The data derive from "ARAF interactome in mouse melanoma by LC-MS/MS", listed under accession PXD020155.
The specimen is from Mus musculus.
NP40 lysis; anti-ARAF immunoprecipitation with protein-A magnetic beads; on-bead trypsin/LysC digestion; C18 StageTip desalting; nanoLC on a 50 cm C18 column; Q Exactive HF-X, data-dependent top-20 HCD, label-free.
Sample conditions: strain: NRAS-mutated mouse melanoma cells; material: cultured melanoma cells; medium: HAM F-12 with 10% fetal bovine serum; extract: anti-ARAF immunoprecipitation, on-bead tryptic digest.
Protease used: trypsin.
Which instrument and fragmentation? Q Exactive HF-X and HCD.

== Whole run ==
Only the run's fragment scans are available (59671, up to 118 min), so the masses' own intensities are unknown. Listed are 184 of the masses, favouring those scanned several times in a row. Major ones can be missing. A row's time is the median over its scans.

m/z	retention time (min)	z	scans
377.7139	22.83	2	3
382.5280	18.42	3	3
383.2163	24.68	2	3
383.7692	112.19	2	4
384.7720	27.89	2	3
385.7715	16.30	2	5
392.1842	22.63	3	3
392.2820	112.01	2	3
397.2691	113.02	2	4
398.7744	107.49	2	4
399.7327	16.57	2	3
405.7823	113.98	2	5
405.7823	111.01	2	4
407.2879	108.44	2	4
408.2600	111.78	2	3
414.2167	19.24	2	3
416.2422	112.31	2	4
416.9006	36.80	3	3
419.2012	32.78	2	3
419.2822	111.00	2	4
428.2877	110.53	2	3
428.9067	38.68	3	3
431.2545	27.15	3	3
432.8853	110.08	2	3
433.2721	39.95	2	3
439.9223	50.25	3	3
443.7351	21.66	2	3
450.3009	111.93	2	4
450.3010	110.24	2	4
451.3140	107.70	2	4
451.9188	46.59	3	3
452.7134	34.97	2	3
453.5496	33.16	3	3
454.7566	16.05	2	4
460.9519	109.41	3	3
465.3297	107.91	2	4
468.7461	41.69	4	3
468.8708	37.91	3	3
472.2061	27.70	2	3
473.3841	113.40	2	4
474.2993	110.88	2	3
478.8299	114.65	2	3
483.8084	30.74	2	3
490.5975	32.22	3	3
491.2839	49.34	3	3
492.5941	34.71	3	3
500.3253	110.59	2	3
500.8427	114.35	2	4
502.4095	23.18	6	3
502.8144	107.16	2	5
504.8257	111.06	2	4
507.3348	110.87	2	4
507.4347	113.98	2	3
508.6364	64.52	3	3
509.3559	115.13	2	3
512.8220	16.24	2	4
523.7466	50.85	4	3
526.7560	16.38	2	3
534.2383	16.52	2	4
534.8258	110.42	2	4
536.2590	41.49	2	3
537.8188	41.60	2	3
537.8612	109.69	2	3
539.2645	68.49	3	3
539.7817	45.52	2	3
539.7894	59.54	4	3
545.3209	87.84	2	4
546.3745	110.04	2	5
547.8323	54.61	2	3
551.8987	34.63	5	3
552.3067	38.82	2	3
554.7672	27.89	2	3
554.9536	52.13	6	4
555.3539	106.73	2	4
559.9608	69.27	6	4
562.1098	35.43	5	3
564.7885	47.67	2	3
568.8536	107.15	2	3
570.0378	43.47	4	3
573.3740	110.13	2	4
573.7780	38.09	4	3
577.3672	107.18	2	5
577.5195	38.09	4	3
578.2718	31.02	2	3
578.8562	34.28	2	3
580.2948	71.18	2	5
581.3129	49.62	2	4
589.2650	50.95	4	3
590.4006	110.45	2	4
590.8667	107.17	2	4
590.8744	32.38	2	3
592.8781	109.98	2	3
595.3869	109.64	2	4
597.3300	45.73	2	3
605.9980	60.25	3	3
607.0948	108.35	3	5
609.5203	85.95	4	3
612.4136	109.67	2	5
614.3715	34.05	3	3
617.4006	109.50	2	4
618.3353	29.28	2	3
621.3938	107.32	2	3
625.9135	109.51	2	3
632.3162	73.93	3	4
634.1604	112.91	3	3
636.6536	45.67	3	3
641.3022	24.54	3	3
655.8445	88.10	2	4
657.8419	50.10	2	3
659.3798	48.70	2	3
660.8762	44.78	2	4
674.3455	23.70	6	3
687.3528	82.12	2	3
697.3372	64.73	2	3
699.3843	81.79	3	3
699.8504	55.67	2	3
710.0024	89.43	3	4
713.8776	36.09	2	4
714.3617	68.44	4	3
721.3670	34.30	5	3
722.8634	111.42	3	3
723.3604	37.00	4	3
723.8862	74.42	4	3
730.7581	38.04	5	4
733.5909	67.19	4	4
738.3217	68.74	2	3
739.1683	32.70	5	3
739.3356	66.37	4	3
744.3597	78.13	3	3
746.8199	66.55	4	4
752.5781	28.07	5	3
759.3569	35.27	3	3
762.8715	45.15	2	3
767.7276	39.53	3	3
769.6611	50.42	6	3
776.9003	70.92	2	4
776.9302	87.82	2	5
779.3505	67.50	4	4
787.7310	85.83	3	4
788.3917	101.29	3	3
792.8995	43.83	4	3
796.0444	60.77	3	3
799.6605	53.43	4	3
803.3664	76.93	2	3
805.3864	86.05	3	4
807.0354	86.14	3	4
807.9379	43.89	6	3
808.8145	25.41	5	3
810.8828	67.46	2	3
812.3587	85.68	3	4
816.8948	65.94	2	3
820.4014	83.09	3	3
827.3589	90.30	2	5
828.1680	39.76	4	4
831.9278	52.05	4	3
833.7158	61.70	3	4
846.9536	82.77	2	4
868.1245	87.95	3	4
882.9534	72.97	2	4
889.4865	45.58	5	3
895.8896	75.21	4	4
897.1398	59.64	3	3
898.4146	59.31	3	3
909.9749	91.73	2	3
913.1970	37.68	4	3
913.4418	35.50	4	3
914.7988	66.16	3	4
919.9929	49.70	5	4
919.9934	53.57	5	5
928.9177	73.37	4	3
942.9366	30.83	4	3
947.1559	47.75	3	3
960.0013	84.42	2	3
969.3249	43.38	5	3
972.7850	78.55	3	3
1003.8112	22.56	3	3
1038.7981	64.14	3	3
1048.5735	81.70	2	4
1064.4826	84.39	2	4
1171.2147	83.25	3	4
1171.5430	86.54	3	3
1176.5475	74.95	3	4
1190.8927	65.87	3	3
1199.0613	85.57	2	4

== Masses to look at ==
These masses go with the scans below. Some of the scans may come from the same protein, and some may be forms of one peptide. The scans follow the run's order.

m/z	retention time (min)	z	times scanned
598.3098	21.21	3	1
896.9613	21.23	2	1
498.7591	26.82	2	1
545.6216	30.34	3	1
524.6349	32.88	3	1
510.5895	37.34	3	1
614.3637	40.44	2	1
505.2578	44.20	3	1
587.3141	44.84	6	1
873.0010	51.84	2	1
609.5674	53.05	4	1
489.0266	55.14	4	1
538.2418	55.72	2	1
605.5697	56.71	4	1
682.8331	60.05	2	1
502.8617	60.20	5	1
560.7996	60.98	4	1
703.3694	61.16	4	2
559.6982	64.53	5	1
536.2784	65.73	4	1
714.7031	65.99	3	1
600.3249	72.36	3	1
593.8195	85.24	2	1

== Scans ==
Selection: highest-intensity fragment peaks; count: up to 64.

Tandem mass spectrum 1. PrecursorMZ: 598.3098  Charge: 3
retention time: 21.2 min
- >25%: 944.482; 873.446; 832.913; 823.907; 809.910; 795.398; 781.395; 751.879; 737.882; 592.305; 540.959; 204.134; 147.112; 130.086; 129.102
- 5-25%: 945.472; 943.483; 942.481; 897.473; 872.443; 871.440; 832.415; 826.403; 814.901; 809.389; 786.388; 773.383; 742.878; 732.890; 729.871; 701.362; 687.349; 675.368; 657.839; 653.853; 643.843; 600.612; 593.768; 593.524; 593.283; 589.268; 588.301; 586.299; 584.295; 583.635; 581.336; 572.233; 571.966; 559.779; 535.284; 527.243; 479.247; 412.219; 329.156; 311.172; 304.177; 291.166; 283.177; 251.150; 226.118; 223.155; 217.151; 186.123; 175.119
Proposed peptide: GDRGTISTSSRPVSTSGK 99%
Ion assignments: [(147.112, "y1"), (204.134, "y2"), (291.166, "y3"), (479.247, "y5"), (675.368, "y7"), (653.853, "y13^2+"), (732.890, "y15^2+"), (540.959, "y16^3+"), (329.156, "b3"), (687.349, "b7"), (559.779, "b11^2+"), (657.839, "b13^2+"), (701.362, "b14^2+"), (751.879, "b15^2+"), (795.398, "b16^2+"), (823.907, "b17^2+"), (129.102, "y1-H2O"), (130.086, "y1-NH3"), (186.123, "y2-H2O"), (588.301, "y12-H2O^2+"), (742.878, "b15-H2O^2+"), (786.388, "b16-H2O^2+"), (814.901, "b17-H2O^2+"), (592.305, "precursor-H2O^3+")]

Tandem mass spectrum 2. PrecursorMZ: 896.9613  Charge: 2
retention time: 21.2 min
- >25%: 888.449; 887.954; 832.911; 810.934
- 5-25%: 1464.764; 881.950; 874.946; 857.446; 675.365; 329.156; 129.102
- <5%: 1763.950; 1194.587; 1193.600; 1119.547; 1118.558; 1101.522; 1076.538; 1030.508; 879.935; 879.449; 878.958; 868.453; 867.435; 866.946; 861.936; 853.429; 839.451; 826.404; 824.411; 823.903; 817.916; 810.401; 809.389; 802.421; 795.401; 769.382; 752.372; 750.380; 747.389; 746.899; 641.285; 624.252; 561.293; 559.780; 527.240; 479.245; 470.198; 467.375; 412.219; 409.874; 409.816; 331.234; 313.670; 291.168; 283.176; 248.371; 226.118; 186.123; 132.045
The same neutral mass as scan 1, at another charge and at about the same time. Shared peaks include that scan's b3, b11^2+, b16^2+, b17^2+, y3, y5 and y7.
Proposed peptide: GDRGTISTSSRPVSTSGK 99%
Ion assignments: [(291.168, "y3"), (479.245, "y5"), (675.365, "y7"), (1193.600, "y12"), (1464.764, "y15"), (810.934, "y16^2+"), (868.453, "y17^2+"), (329.156, "b3"), (1118.558, "b11"), (559.780, "b11^2+"), (795.401, "b16^2+"), (823.903, "b17^2+"), (129.102, "y1-H2O"), (186.123, "y2-H2O"), (561.293, "y6-NH3"), (802.421, "y16-NH3^2+"), (470.198, "b5-NH3"), (1101.522, "b11-NH3"), (887.954, "precursor-H2O^2+"), (888.449, "precursor-NH3^2+"), (824.411, "b17^2+ isotope")]

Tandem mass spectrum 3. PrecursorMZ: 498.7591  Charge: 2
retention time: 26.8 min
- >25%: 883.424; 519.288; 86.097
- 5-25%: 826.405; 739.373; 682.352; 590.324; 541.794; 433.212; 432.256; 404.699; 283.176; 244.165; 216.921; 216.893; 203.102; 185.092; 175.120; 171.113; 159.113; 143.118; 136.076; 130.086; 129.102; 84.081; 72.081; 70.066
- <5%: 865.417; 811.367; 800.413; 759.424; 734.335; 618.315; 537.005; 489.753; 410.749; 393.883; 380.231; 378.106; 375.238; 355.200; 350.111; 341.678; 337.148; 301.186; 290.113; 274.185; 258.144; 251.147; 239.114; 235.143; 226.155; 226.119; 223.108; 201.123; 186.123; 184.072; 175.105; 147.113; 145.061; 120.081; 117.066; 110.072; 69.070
Proposed peptide: IGSGYSGTVR 99%
Ion assignments: [(175.120, "y1"), (274.185, "y2"), (375.238, "y3"), (432.256, "y4"), (519.288, "y5"), (682.352, "y6"), (341.678, "y6^2+"), (739.373, "y7"), (826.405, "y8"), (883.424, "y9"), (171.113, "b2"), (258.144, "b3"), (404.699, "y8-H2O^2+"), (865.417, "y9-H2O"), (433.212, "y9-H2O^2+"), (143.118, "a2"), (489.753, "precursor-H2O^2+"), (117.066, "internal-GS-CO"), (145.061, "internal-GS"), (201.123, "internal-TV"), (72.081, "immonium V"), (86.097, "immonium L/I"), (136.076, "immonium Y")]

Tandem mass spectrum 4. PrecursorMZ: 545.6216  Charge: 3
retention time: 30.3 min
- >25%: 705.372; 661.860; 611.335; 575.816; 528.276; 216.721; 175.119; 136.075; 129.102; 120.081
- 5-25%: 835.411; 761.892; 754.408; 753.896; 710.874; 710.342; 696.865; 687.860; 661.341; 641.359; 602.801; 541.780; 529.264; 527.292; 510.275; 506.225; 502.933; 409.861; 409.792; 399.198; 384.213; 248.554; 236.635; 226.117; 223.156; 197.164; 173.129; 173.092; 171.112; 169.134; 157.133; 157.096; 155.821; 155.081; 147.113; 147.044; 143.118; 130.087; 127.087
Proposed peptide: AGPSTAPGTGRHWALR 90%
Ion assignments: [(175.119, "y1"), (527.292, "y9^2+"), (575.816, "y10^2+"), (611.335, "y11^2+"), (661.860, "y12^2+"), (705.372, "y13^2+"), (753.896, "y14^2+"), (502.933, "y14^3+"), (226.117, "b3"), (696.865, "y13-NH3^2+")]

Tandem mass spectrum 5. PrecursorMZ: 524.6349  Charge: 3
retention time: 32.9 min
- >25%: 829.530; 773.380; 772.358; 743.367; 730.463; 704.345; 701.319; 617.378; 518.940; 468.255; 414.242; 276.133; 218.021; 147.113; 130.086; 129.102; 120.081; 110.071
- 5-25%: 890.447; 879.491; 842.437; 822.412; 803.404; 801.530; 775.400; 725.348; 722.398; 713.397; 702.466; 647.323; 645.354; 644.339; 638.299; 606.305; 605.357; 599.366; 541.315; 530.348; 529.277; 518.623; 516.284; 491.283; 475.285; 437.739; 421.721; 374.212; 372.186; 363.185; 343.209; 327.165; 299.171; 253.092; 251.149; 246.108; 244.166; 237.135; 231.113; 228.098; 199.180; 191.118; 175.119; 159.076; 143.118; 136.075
Proposed peptide: RILFSIVHDKSEK 99%
Ion assignments: [(147.113, "y1"), (363.185, "y3"), (491.283, "y4"), (606.305, "y5"), (743.367, "y6"), (372.186, "y6^2+"), (842.437, "y7"), (421.721, "y7^2+"), (530.348, "b4"), (617.378, "b5"), (730.463, "b6"), (829.530, "b7"), (541.315, "b9^2+"), (605.357, "b10^2+"), (713.397, "b12^2+"), (129.102, "y1-H2O"), (130.086, "y1-NH3"), (237.135, "y4-H2O^2+"), (725.348, "y6-H2O"), (599.366, "b5-H2O"), (475.285, "b8-NH3^2+"), (702.466, "a6"), (801.530, "a7"), (518.623, "precursor-H2O^3+"), (110.071, "immonium H"), (120.081, "immonium F")]
Apparently also in the isolation window: TGSVGSWGAAR/2 at m/z 524.76, with b2 159.076, y1 175.119, b3 246.108, y4 374.212, y6 647.323, y7 704.345, y9 890.447

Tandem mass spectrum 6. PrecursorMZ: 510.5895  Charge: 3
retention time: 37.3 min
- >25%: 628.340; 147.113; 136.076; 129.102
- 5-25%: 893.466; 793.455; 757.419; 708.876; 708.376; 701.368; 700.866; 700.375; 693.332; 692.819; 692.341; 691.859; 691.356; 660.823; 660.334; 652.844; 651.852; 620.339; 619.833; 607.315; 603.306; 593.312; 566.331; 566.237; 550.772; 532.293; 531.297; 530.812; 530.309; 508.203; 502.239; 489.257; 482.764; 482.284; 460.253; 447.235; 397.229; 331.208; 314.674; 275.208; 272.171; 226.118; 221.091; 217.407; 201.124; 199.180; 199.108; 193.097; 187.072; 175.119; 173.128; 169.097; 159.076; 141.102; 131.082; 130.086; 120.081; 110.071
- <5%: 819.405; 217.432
Proposed peptide: RM[Oxidation]FDERIFTGNK 90%
Ion assignments: [(147.113, "y1"), (131.082, "y2^2+"), (482.764, "y8^2+"), (566.237, "b4"), (129.102, "y1-H2O"), (130.086, "y1-NH3"), (502.239, "b4-CH4SO"), (489.257, "precursor-CH4SO^3+"), (120.081, "immonium F")]

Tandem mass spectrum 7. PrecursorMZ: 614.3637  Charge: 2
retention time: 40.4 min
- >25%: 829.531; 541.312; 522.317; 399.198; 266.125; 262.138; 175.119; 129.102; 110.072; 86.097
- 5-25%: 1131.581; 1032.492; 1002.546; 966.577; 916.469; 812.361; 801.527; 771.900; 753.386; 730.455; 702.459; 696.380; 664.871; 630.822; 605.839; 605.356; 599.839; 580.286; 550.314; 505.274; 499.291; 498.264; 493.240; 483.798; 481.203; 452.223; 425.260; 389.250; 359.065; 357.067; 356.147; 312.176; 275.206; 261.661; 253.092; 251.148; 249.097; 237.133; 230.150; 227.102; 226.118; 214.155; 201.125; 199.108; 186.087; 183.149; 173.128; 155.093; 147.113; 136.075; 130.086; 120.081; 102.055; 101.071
Relative to scan 5, the neutral mass is about 344.17 Da lighter. Shared peaks include scan 5's b6, b7, b9^2+ and y1. Shifted by that mass: that scan's y5 to 262.138 (y2 here), y6 to 399.198 (y3 here), y7 to 498.264 (y4 here).
Proposed peptide: RILFSIVHDK 90%
Ion assignments: [(147.113, "y1"), (262.138, "y2"), (399.198, "y3"), (498.264, "y4"), (730.455, "b6"), (829.531, "b7"), (966.577, "b8"), (483.798, "b8^2+"), (541.312, "b9^2+"), (129.102, "y1-H2O"), (130.086, "y1-NH3"), (702.459, "a6"), (801.527, "a7"), (605.356, "precursor-H2O^2+"), (605.839, "precursor-NH3^2+"), (86.097, "immonium L/I"), (110.072, "immonium H"), (120.081, "immonium F")]

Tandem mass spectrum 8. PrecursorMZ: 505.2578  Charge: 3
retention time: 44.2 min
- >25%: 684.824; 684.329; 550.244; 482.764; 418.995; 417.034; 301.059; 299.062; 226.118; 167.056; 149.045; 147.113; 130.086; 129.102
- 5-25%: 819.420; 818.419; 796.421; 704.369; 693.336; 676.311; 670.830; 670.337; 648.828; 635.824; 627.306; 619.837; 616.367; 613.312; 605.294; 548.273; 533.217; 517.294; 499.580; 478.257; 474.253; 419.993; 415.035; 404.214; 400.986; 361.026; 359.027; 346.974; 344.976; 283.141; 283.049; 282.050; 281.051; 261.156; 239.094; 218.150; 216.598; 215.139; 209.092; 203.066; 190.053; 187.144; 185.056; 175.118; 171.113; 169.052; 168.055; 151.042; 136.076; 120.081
Against scan 6, the neutral mass is about 16.00 Da lighter. Recurring here: scan 6's y1 and y8^2+. Shifted by that mass: scan 6's b4 to 550.244.
Proposed peptide: RMFDERIFTGNK 90%
Ion assignments: [(147.113, "y1"), (261.156, "y2"), (482.764, "y8^2+"), (550.244, "b4"), (548.273, "b8^2+"), (627.306, "b10^2+"), (684.329, "b11^2+"), (129.102, "y1-H2O"), (130.086, "y1-NH3"), (474.253, "y8-NH3^2+"), (605.294, "y10-NH3^2+"), (533.217, "b4-NH3"), (499.580, "precursor-NH3^3+"), (120.081, "immonium F")]

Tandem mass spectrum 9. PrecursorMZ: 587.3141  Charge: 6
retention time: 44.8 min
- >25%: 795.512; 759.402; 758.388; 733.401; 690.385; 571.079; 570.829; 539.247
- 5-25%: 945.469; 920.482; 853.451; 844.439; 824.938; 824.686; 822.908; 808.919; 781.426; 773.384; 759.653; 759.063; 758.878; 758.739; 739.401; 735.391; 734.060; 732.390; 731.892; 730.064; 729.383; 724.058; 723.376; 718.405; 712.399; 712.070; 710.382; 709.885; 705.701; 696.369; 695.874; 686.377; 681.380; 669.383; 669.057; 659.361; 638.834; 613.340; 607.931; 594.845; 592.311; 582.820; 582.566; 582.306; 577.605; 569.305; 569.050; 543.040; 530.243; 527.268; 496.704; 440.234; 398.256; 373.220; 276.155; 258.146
Proposed peptide: AGPSTAPGTGRHWALRGTQPTTEGQAHPLVLPTR 60%
Ion assignments: [(373.220, "y3"), (795.512, "y7"), (398.256, "y7^2+"), (594.845, "y11^2+"), (659.361, "y12^2+"), (709.885, "y13^2+"), (582.306, "y16^3+"), (808.919, "b16^2+"), (592.311, "b18^3+"), (710.382, "y13^2+ isotope")]

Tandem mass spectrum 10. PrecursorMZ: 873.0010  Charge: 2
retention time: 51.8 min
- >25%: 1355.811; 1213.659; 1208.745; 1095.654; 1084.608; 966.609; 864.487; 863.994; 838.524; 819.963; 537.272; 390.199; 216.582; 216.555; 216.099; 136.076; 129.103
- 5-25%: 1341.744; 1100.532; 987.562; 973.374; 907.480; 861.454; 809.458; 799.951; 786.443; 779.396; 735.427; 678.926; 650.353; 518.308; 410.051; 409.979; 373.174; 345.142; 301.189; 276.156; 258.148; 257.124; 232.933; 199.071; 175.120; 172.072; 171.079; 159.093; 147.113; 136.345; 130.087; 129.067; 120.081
Proposed peptide: VILREQVKELFNEK 99%
Ion assignments: [(147.113, "y1"), (276.156, "y2"), (390.199, "y3"), (537.272, "y4"), (650.353, "y5"), (779.396, "y6"), (907.480, "y7"), (838.524, "b7"), (966.609, "b8"), (1095.654, "b9"), (1208.745, "b10"), (1355.811, "b11"), (735.427, "b12^2+"), (799.951, "b13^2+"), (129.103, "y1-H2O"), (130.087, "y1-NH3"), (258.148, "y2-H2O"), (373.174, "y3-NH3"), (863.994, "precursor-H2O^2+"), (864.487, "precursor-NH3^2+"), (120.081, "immonium F")]
Apparently also in the isolation window: TNETEYQDPTVKEPGVNTTLQVR/3 at m/z 873.77, with y1 175.120, b2 216.099, b3 345.142, y9 987.562, y10 1084.608, y11 1213.659, y12 1341.744

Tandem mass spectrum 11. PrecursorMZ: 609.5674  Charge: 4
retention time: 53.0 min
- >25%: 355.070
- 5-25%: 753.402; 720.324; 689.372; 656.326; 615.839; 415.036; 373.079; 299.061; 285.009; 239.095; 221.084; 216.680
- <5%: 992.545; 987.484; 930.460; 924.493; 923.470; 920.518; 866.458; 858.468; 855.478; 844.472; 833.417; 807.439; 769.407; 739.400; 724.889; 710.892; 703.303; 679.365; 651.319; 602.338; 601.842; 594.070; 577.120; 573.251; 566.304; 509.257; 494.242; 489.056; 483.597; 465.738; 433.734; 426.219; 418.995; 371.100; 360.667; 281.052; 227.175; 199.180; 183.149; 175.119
Proposed peptide: HRLEDGRGPLVFAGPIFM[Oxidation]NHR 99%
Ion assignments: [(175.119, "y1"), (426.219, "y3"), (573.251, "y4"), (720.324, "y5"), (360.667, "y5^2+"), (833.417, "y6"), (930.460, "y7"), (465.738, "y7^2+"), (987.484, "y8"), (494.242, "y8^2+"), (651.319, "b5"), (566.304, "b10^2+"), (615.839, "b11^2+"), (689.372, "b12^2+"), (724.889, "b13^2+"), (483.597, "b13^3+"), (753.402, "b14^2+"), (858.468, "b16^2+"), (509.257, "y4-CH4SO"), (656.326, "y5-CH4SO"), (703.303, "y5-NH3"), (769.407, "y6-CH4SO"), (866.458, "y7-CH4SO"), (433.734, "y7-CH4SO^2+")]

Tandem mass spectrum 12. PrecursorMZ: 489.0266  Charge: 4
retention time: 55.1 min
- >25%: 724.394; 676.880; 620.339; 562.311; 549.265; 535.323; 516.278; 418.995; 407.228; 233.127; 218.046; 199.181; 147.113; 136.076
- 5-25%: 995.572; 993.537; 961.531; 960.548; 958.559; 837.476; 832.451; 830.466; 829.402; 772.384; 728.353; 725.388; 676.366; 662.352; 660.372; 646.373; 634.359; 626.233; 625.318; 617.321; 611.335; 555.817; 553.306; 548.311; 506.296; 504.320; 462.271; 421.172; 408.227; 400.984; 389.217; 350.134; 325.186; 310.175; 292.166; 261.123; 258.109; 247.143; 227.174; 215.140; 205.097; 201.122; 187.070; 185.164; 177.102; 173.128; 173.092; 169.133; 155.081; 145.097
Proposed peptide: KYGEALGIKYPVQVPYK 99%
Ion assignments: [(147.113, "y1"), (310.175, "y2"), (407.228, "y3"), (506.296, "y4"), (634.359, "y5"), (830.466, "y7"), (993.537, "y8"), (646.373, "y11^2+"), (292.166, "b2"), (549.265, "b5"), (662.352, "b6"), (832.451, "b8"), (960.548, "b9"), (562.311, "b10^2+"), (660.372, "b12^2+"), (724.394, "b13^2+"), (389.217, "y3-H2O"), (617.321, "y5-NH3"), (553.306, "b10-H2O^2+"), (258.109, "internal-GEA"), (325.186, "internal-PVQ"), (350.134, "internal-YGE"), (421.172, "internal-YGEA"), (462.271, "internal-GIKY"), (136.076, "immonium Y")]

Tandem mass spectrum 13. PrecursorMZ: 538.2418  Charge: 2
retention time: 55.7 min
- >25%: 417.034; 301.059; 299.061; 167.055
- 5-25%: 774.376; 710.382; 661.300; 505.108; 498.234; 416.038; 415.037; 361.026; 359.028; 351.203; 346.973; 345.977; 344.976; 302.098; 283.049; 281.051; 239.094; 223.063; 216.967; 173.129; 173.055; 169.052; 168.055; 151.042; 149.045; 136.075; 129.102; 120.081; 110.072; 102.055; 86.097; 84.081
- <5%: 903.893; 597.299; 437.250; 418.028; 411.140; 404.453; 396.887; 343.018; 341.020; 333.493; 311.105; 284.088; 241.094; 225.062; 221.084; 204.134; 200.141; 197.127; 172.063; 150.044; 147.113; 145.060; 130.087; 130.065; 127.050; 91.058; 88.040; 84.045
Proposed peptide: DGELYM[Oxidation]FGK 90%
Ion assignments: [(147.113, "y1"), (204.134, "y2"), (351.203, "y3"), (498.234, "y4"), (661.300, "y5"), (173.055, "b2"), (302.098, "b3"), (129.102, "y1-H2O"), (130.087, "y1-NH3"), (597.299, "y5-CH4SO"), (710.382, "y6-CH4SO"), (284.088, "b3-H2O"), (88.040, "a1"), (145.060, "a2"), (84.045, "immonium E-H2O"), (84.081, "immonium K-NH3"), (86.097, "immonium L/I"), (102.055, "immonium E"), (120.081, "immonium F"), (136.075, "immonium Y")]

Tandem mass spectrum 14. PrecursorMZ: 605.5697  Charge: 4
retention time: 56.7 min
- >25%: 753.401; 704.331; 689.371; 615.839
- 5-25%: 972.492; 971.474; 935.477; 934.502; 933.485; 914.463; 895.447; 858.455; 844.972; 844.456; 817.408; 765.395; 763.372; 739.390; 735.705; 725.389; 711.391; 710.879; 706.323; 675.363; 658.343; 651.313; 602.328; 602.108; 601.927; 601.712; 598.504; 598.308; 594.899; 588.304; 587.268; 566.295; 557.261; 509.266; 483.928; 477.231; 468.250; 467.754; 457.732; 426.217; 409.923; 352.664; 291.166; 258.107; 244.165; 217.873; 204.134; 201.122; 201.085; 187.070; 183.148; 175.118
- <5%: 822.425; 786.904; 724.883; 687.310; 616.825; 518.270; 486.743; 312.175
Against scan 11, this peptide measures about 15.99 Da lighter. The peaks in common include scan 11's b10^2+, b11^2+, b12^2+, b13^2+, b14^2+, b16^2+, y1 and y3. Shifted by that mass, divided by the ion's charge: scan 11's y4 to 557.261, y5 to 704.331, y5^2+ to 352.664, y6 to 817.408, y7 to 914.463.
Proposed peptide: HRLEDGRGPLVFAGPIFMNHR 99%
Ion assignments: [(175.118, "y1"), (312.175, "y2"), (426.217, "y3"), (557.261, "y4"), (704.331, "y5"), (352.664, "y5^2+"), (817.408, "y6"), (914.463, "y7"), (457.732, "y7^2+"), (971.474, "y8"), (651.313, "b5"), (566.295, "b10^2+"), (615.839, "b11^2+"), (689.371, "b12^2+"), (724.883, "b13^2+"), (753.401, "b14^2+"), (858.455, "b16^2+"), (687.310, "y5-NH3"), (933.485, "y17-H2O^2+"), (518.270, "b4-H2O"), (725.389, "b13^2+ isotope")]

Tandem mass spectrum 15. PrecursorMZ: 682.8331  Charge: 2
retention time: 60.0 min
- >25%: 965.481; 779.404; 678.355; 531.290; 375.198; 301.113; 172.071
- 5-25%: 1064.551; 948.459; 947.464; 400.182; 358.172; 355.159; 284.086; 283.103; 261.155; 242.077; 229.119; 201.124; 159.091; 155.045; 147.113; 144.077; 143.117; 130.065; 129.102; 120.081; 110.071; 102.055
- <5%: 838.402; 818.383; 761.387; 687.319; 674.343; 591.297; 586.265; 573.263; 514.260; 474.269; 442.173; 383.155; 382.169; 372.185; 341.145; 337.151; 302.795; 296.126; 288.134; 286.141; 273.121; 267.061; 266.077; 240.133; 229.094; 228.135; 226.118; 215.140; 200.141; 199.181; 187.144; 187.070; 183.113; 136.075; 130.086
Proposed peptide: NGEVWTFGVNNK 99%
Ion assignments: [(147.113, "y1"), (261.155, "y2"), (375.198, "y3"), (474.269, "y4"), (531.290, "y5"), (678.355, "y6"), (779.404, "y7"), (965.481, "y8"), (1064.551, "y9"), (172.071, "b2"), (301.113, "b3"), (400.182, "b4"), (586.265, "b5"), (129.102, "y1-H2O"), (130.086, "y1-NH3"), (358.172, "y3-NH3"), (514.260, "y5-NH3"), (761.387, "y7-H2O"), (947.464, "y8-H2O"), (948.459, "y8-NH3"), (155.045, "b2-NH3"), (283.103, "b3-H2O"), (284.086, "b3-NH3"), (382.169, "b4-H2O"), (383.155, "b4-NH3"), (144.077, "a2"), (273.121, "a3"), (372.185, "a4"), (187.070, "internal-GE"), (201.124, "internal-EV-CO"), (229.094, "internal-NN"), (229.119, "internal-EV"), (286.141, "internal-GEV"), (288.134, "internal-WT"), (102.055, "immonium E"), (120.081, "immonium F"), (159.091, "immonium W")]

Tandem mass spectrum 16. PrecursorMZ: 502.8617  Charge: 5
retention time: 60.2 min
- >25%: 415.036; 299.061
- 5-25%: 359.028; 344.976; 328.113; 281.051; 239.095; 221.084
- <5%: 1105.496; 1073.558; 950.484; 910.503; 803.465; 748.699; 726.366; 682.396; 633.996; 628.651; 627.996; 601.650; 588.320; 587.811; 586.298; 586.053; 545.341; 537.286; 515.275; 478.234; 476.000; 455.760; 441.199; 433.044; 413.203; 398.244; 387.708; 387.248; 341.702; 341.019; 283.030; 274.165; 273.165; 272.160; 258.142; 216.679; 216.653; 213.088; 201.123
Proposed peptide: GLPDDIPFRNPNTYDIHRLEK 90%
Ion assignments: [(545.341, "y4"), (682.396, "y5"), (341.702, "y5^2+"), (398.244, "y6^2+"), (910.503, "y7"), (455.760, "y7^2+"), (1073.558, "y8"), (537.286, "y8^2+"), (587.811, "y9^2+"), (601.650, "y14^3+"), (950.484, "y15^2+"), (633.996, "y15^3+"), (258.142, "y2-H2O")]

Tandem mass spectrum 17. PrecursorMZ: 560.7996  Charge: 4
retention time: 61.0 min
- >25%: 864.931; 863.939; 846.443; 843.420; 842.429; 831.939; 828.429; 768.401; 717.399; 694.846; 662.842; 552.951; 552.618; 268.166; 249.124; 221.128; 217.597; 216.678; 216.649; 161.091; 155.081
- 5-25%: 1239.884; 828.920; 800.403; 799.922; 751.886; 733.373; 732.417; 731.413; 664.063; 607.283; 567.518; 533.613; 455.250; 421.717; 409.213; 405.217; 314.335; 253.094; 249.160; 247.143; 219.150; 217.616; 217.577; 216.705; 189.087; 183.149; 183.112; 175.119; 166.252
Proposed peptide: GPLVFAGPIFM[Oxidation]NHREQALAR 90%
Ion assignments: [(175.119, "y1"), (694.846, "y11^2+"), (799.922, "y13^2+"), (533.613, "y13^3+"), (828.429, "y14^2+"), (552.618, "y14^3+"), (863.939, "y15^2+"), (155.081, "b2"), (268.166, "b3"), (662.842, "y11-CH4SO^2+"), (831.939, "y15-CH4SO^2+"), (768.401, "b14-H2O^2+"), (552.951, "y14^3+ isotope")]

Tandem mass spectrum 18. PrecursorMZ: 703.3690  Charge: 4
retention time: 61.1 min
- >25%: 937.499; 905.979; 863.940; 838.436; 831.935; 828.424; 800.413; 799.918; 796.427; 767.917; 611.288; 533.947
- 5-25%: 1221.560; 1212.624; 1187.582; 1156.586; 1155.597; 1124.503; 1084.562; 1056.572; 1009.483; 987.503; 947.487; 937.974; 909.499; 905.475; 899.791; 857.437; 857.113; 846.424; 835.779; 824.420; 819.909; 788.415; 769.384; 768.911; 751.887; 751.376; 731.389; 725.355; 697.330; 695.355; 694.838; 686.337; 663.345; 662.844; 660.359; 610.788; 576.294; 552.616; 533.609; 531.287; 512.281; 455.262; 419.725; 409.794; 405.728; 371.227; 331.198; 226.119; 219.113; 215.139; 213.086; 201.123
Relative to scan 17, the neutral mass is about 570.28 Da heavier. Shared peaks include that scan's y11^2+, y13^2+, y13^3+, y14^2+, y14^3+ and y15^2+. Shifted by that mass: scan 17's b2 to 725.355 (b7 here), b3 to 838.436 (b8 here).
Proposed peptide: LEDGRGPLVFAGPIFM[Oxidation]NHREQALAR 90%
Ion assignments: [(694.838, "y11^2+"), (751.376, "y12^2+"), (799.918, "y13^2+"), (533.609, "y13^3+"), (828.424, "y14^2+"), (552.616, "y14^3+"), (863.940, "y15^2+"), (576.294, "y15^3+"), (899.791, "y24^3+"), (725.355, "b7"), (838.436, "b8"), (419.725, "b8^2+"), (937.499, "b9"), (1084.562, "b10"), (1155.597, "b11"), (1212.624, "b12"), (662.844, "y11-CH4SO^2+"), (686.337, "y11-NH3^2+"), (819.909, "y14-NH3^2+"), (831.935, "y15-CH4SO^2+"), (611.288, "b6-NH3"), (215.139, "a2"), (1056.572, "a10"), (219.113, "internal-FA"), (226.119, "internal-AGP"), (533.947, "y13^3+ isotope"), (663.345, "y11-CH4SO^2+ isotope"), (800.413, "y13^2+ isotope")]

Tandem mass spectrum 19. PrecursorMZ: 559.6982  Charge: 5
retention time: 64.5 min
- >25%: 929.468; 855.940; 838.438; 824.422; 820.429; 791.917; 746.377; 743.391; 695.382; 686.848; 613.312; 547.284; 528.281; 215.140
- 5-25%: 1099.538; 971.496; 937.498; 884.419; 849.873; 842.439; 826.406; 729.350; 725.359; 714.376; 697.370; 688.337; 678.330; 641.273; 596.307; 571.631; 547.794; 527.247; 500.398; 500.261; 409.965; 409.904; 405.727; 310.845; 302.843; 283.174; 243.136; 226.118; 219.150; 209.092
Compared with scan 18, this peptide measures about 15.99 Da lighter. Recurring here: scan 18's b7, b8 and b9. Moved by the same mass, divided by the ion's charge: that scan's y11^2+ to 686.848, y12^2+ to 743.391, y13^2+ to 791.917, y13^3+ to 528.281, y14^2+ to 820.429.
Proposed peptide: LEDGRGPLVFAGPIFMNHREQALAR 99%
Ion assignments: [(547.794, "y9^2+"), (613.312, "y10^2+"), (686.848, "y11^2+"), (743.391, "y12^2+"), (791.917, "y13^2+"), (528.281, "y13^3+"), (820.429, "y14^2+"), (547.284, "y14^3+"), (855.940, "y15^2+"), (929.468, "y16^2+"), (243.136, "b2"), (725.359, "b7"), (838.438, "b8"), (937.498, "b9"), (746.377, "b20^3+"), (678.330, "y11-NH3^2+"), (842.439, "b16-NH3^2+"), (215.140, "a2"), (226.118, "internal-AGP")]

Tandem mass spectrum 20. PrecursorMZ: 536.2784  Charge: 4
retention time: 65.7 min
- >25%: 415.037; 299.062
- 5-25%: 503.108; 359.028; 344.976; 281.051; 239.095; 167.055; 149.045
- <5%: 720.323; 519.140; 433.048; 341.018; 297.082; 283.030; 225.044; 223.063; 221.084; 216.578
Proposed peptide: LEDGRGPLVFAGPIFM[Oxidation]NHR 60%
Ion assignments: [(720.323, "y5")]

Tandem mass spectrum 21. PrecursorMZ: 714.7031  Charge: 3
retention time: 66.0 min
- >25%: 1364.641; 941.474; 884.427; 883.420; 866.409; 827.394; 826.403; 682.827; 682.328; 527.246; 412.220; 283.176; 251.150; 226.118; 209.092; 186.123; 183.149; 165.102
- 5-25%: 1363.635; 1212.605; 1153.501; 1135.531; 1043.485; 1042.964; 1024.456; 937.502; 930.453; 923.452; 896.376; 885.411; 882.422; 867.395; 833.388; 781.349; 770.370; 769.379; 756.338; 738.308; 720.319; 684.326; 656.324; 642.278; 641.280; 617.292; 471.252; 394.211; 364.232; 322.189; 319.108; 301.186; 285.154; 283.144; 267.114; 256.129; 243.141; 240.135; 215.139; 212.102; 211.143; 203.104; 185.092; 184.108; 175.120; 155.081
Against scan 11, this peptide measures about 293.15 Da lighter. The peaks in common include scan 11's y1, y5 and y7.
Proposed peptide: LEDGRGPLVFAGPIFM[Oxidation]NHR 60%
Ion assignments: [(175.120, "y1"), (720.319, "y5"), (930.453, "y7"), (937.502, "b9"), (656.324, "y5-CH4SO"), (941.474, "y17-H2O^2+"), (215.139, "a2")]

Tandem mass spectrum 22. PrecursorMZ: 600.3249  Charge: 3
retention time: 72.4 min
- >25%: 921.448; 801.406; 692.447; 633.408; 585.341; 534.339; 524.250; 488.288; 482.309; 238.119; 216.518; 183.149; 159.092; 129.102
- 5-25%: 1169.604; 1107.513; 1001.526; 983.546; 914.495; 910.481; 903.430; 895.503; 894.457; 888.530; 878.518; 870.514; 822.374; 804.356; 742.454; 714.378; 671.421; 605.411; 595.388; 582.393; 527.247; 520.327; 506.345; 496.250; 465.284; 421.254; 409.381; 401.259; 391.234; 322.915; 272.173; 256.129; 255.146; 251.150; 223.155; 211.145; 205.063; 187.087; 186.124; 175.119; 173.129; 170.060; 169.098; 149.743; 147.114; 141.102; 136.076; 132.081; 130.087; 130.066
Proposed peptide: GSELHPNSVWPLPLPR 99%
Ion assignments: [(175.119, "y1"), (272.173, "y2"), (482.309, "y4"), (595.388, "y5"), (692.447, "y6"), (878.518, "y7"), (524.250, "b5"), (822.374, "b8"), (921.448, "b9"), (1107.513, "b10"), (255.146, "y2-NH3"), (465.284, "y4-NH3"), (804.356, "b8-H2O"), (903.430, "b9-H2O"), (496.250, "a5"), (159.092, "immonium W")]

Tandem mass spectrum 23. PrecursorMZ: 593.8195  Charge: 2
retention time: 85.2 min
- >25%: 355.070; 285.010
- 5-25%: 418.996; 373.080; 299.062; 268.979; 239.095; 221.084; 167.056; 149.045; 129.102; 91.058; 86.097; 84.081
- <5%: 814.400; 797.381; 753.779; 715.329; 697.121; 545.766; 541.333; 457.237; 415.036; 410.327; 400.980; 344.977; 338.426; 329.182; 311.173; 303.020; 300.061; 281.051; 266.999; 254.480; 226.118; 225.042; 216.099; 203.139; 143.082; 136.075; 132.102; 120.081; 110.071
Proposed peptide: NTIQEEVVAAL 90%
Ion assignments: [(132.102, "y1"), (203.139, "y2"), (216.099, "b2"), (329.182, "b3"), (457.237, "b4"), (715.329, "b6"), (814.400, "b7"), (311.173, "b3-H2O"), (797.381, "b7-NH3"), (86.097, "immonium L/I")]

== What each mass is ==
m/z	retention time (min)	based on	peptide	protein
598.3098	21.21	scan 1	GDRGTISTSSRPVSTSGK	a variant or close relative of Mycbp2
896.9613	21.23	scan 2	GDRGTISTSSRPVSTSGK	a variant or close relative of Mycbp2
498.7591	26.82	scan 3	IGSGYSGTVR	Mycbp2
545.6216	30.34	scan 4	AGPSTAPGTGRHWALR	Gtf2ird1
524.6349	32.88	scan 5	RILFSIVHDKSEK	Gtf2ird1
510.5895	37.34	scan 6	RM[Oxidation]FDERIFTGNK	Gtf2ird1
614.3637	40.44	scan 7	RILFSIVHDK	Gtf2ird1
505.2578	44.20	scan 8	RMFDERIFTGNK	Gtf2ird1
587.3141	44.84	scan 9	AGPSTAPGTGRHWALRGTQPTTEGQAHPLVLPTR (uncertain)	Gtf2ird1, if the peptide is right
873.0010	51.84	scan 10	VILREQVKELFNEK	Gtf2ird1
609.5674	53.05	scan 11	HRLEDGRGPLVFAGPIFM[Oxidation]NHR	Mycbp2
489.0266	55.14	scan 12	KYGEALGIKYPVQVPYK	Gtf2ird1
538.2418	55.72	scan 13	DGELYM[Oxidation]FGK	Mycbp2
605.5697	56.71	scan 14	HRLEDGRGPLVFAGPIFMNHR	Mycbp2
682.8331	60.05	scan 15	NGEVWTFGVNNK	Mycbp2
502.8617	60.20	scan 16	GLPDDIPFRNPNTYDIHRLEK	Gtf2ird1
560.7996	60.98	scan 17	GPLVFAGPIFM[Oxidation]NHREQALAR	Mycbp2
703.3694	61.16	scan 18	LEDGRGPLVFAGPIFM[Oxidation]NHREQALAR	Mycbp2
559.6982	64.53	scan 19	LEDGRGPLVFAGPIFMNHREQALAR	Mycbp2
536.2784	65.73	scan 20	LEDGRGPLVFAGPIFM[Oxidation]NHR (uncertain)	Mycbp2, if the peptide is right
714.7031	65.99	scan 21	LEDGRGPLVFAGPIFM[Oxidation]NHR (uncertain)	Mycbp2, if the peptide is right
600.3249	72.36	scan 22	GSELHPNSVWPLPLPR	Gtf2ird1
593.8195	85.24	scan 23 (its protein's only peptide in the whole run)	NTIQEEVVAAL	Siglec1 (rests on one peptide)

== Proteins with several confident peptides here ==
- Scans 1, 2, 3, 11, 13, 14, 15, 17, 18 and 19: 7 peptides of E3 ubiquitin-protein ligase MYCBP2 (Mycbp2, Q7TPH6) or of its close relatives. Scans 20 and 21 may belong here too.
- Scans 4, 5, 6, 7, 8, 10, 12, 16 and 22: 8 peptides of General transcription factor II-I repeat domain-containing protein 1 (Gtf2ird1, Q9JI57). These scans cover residues 325-337, 425-436, 701-717, 812-825, 854-874 and 1055-1086 of its 1104 residues. Scan 9 may belong here too.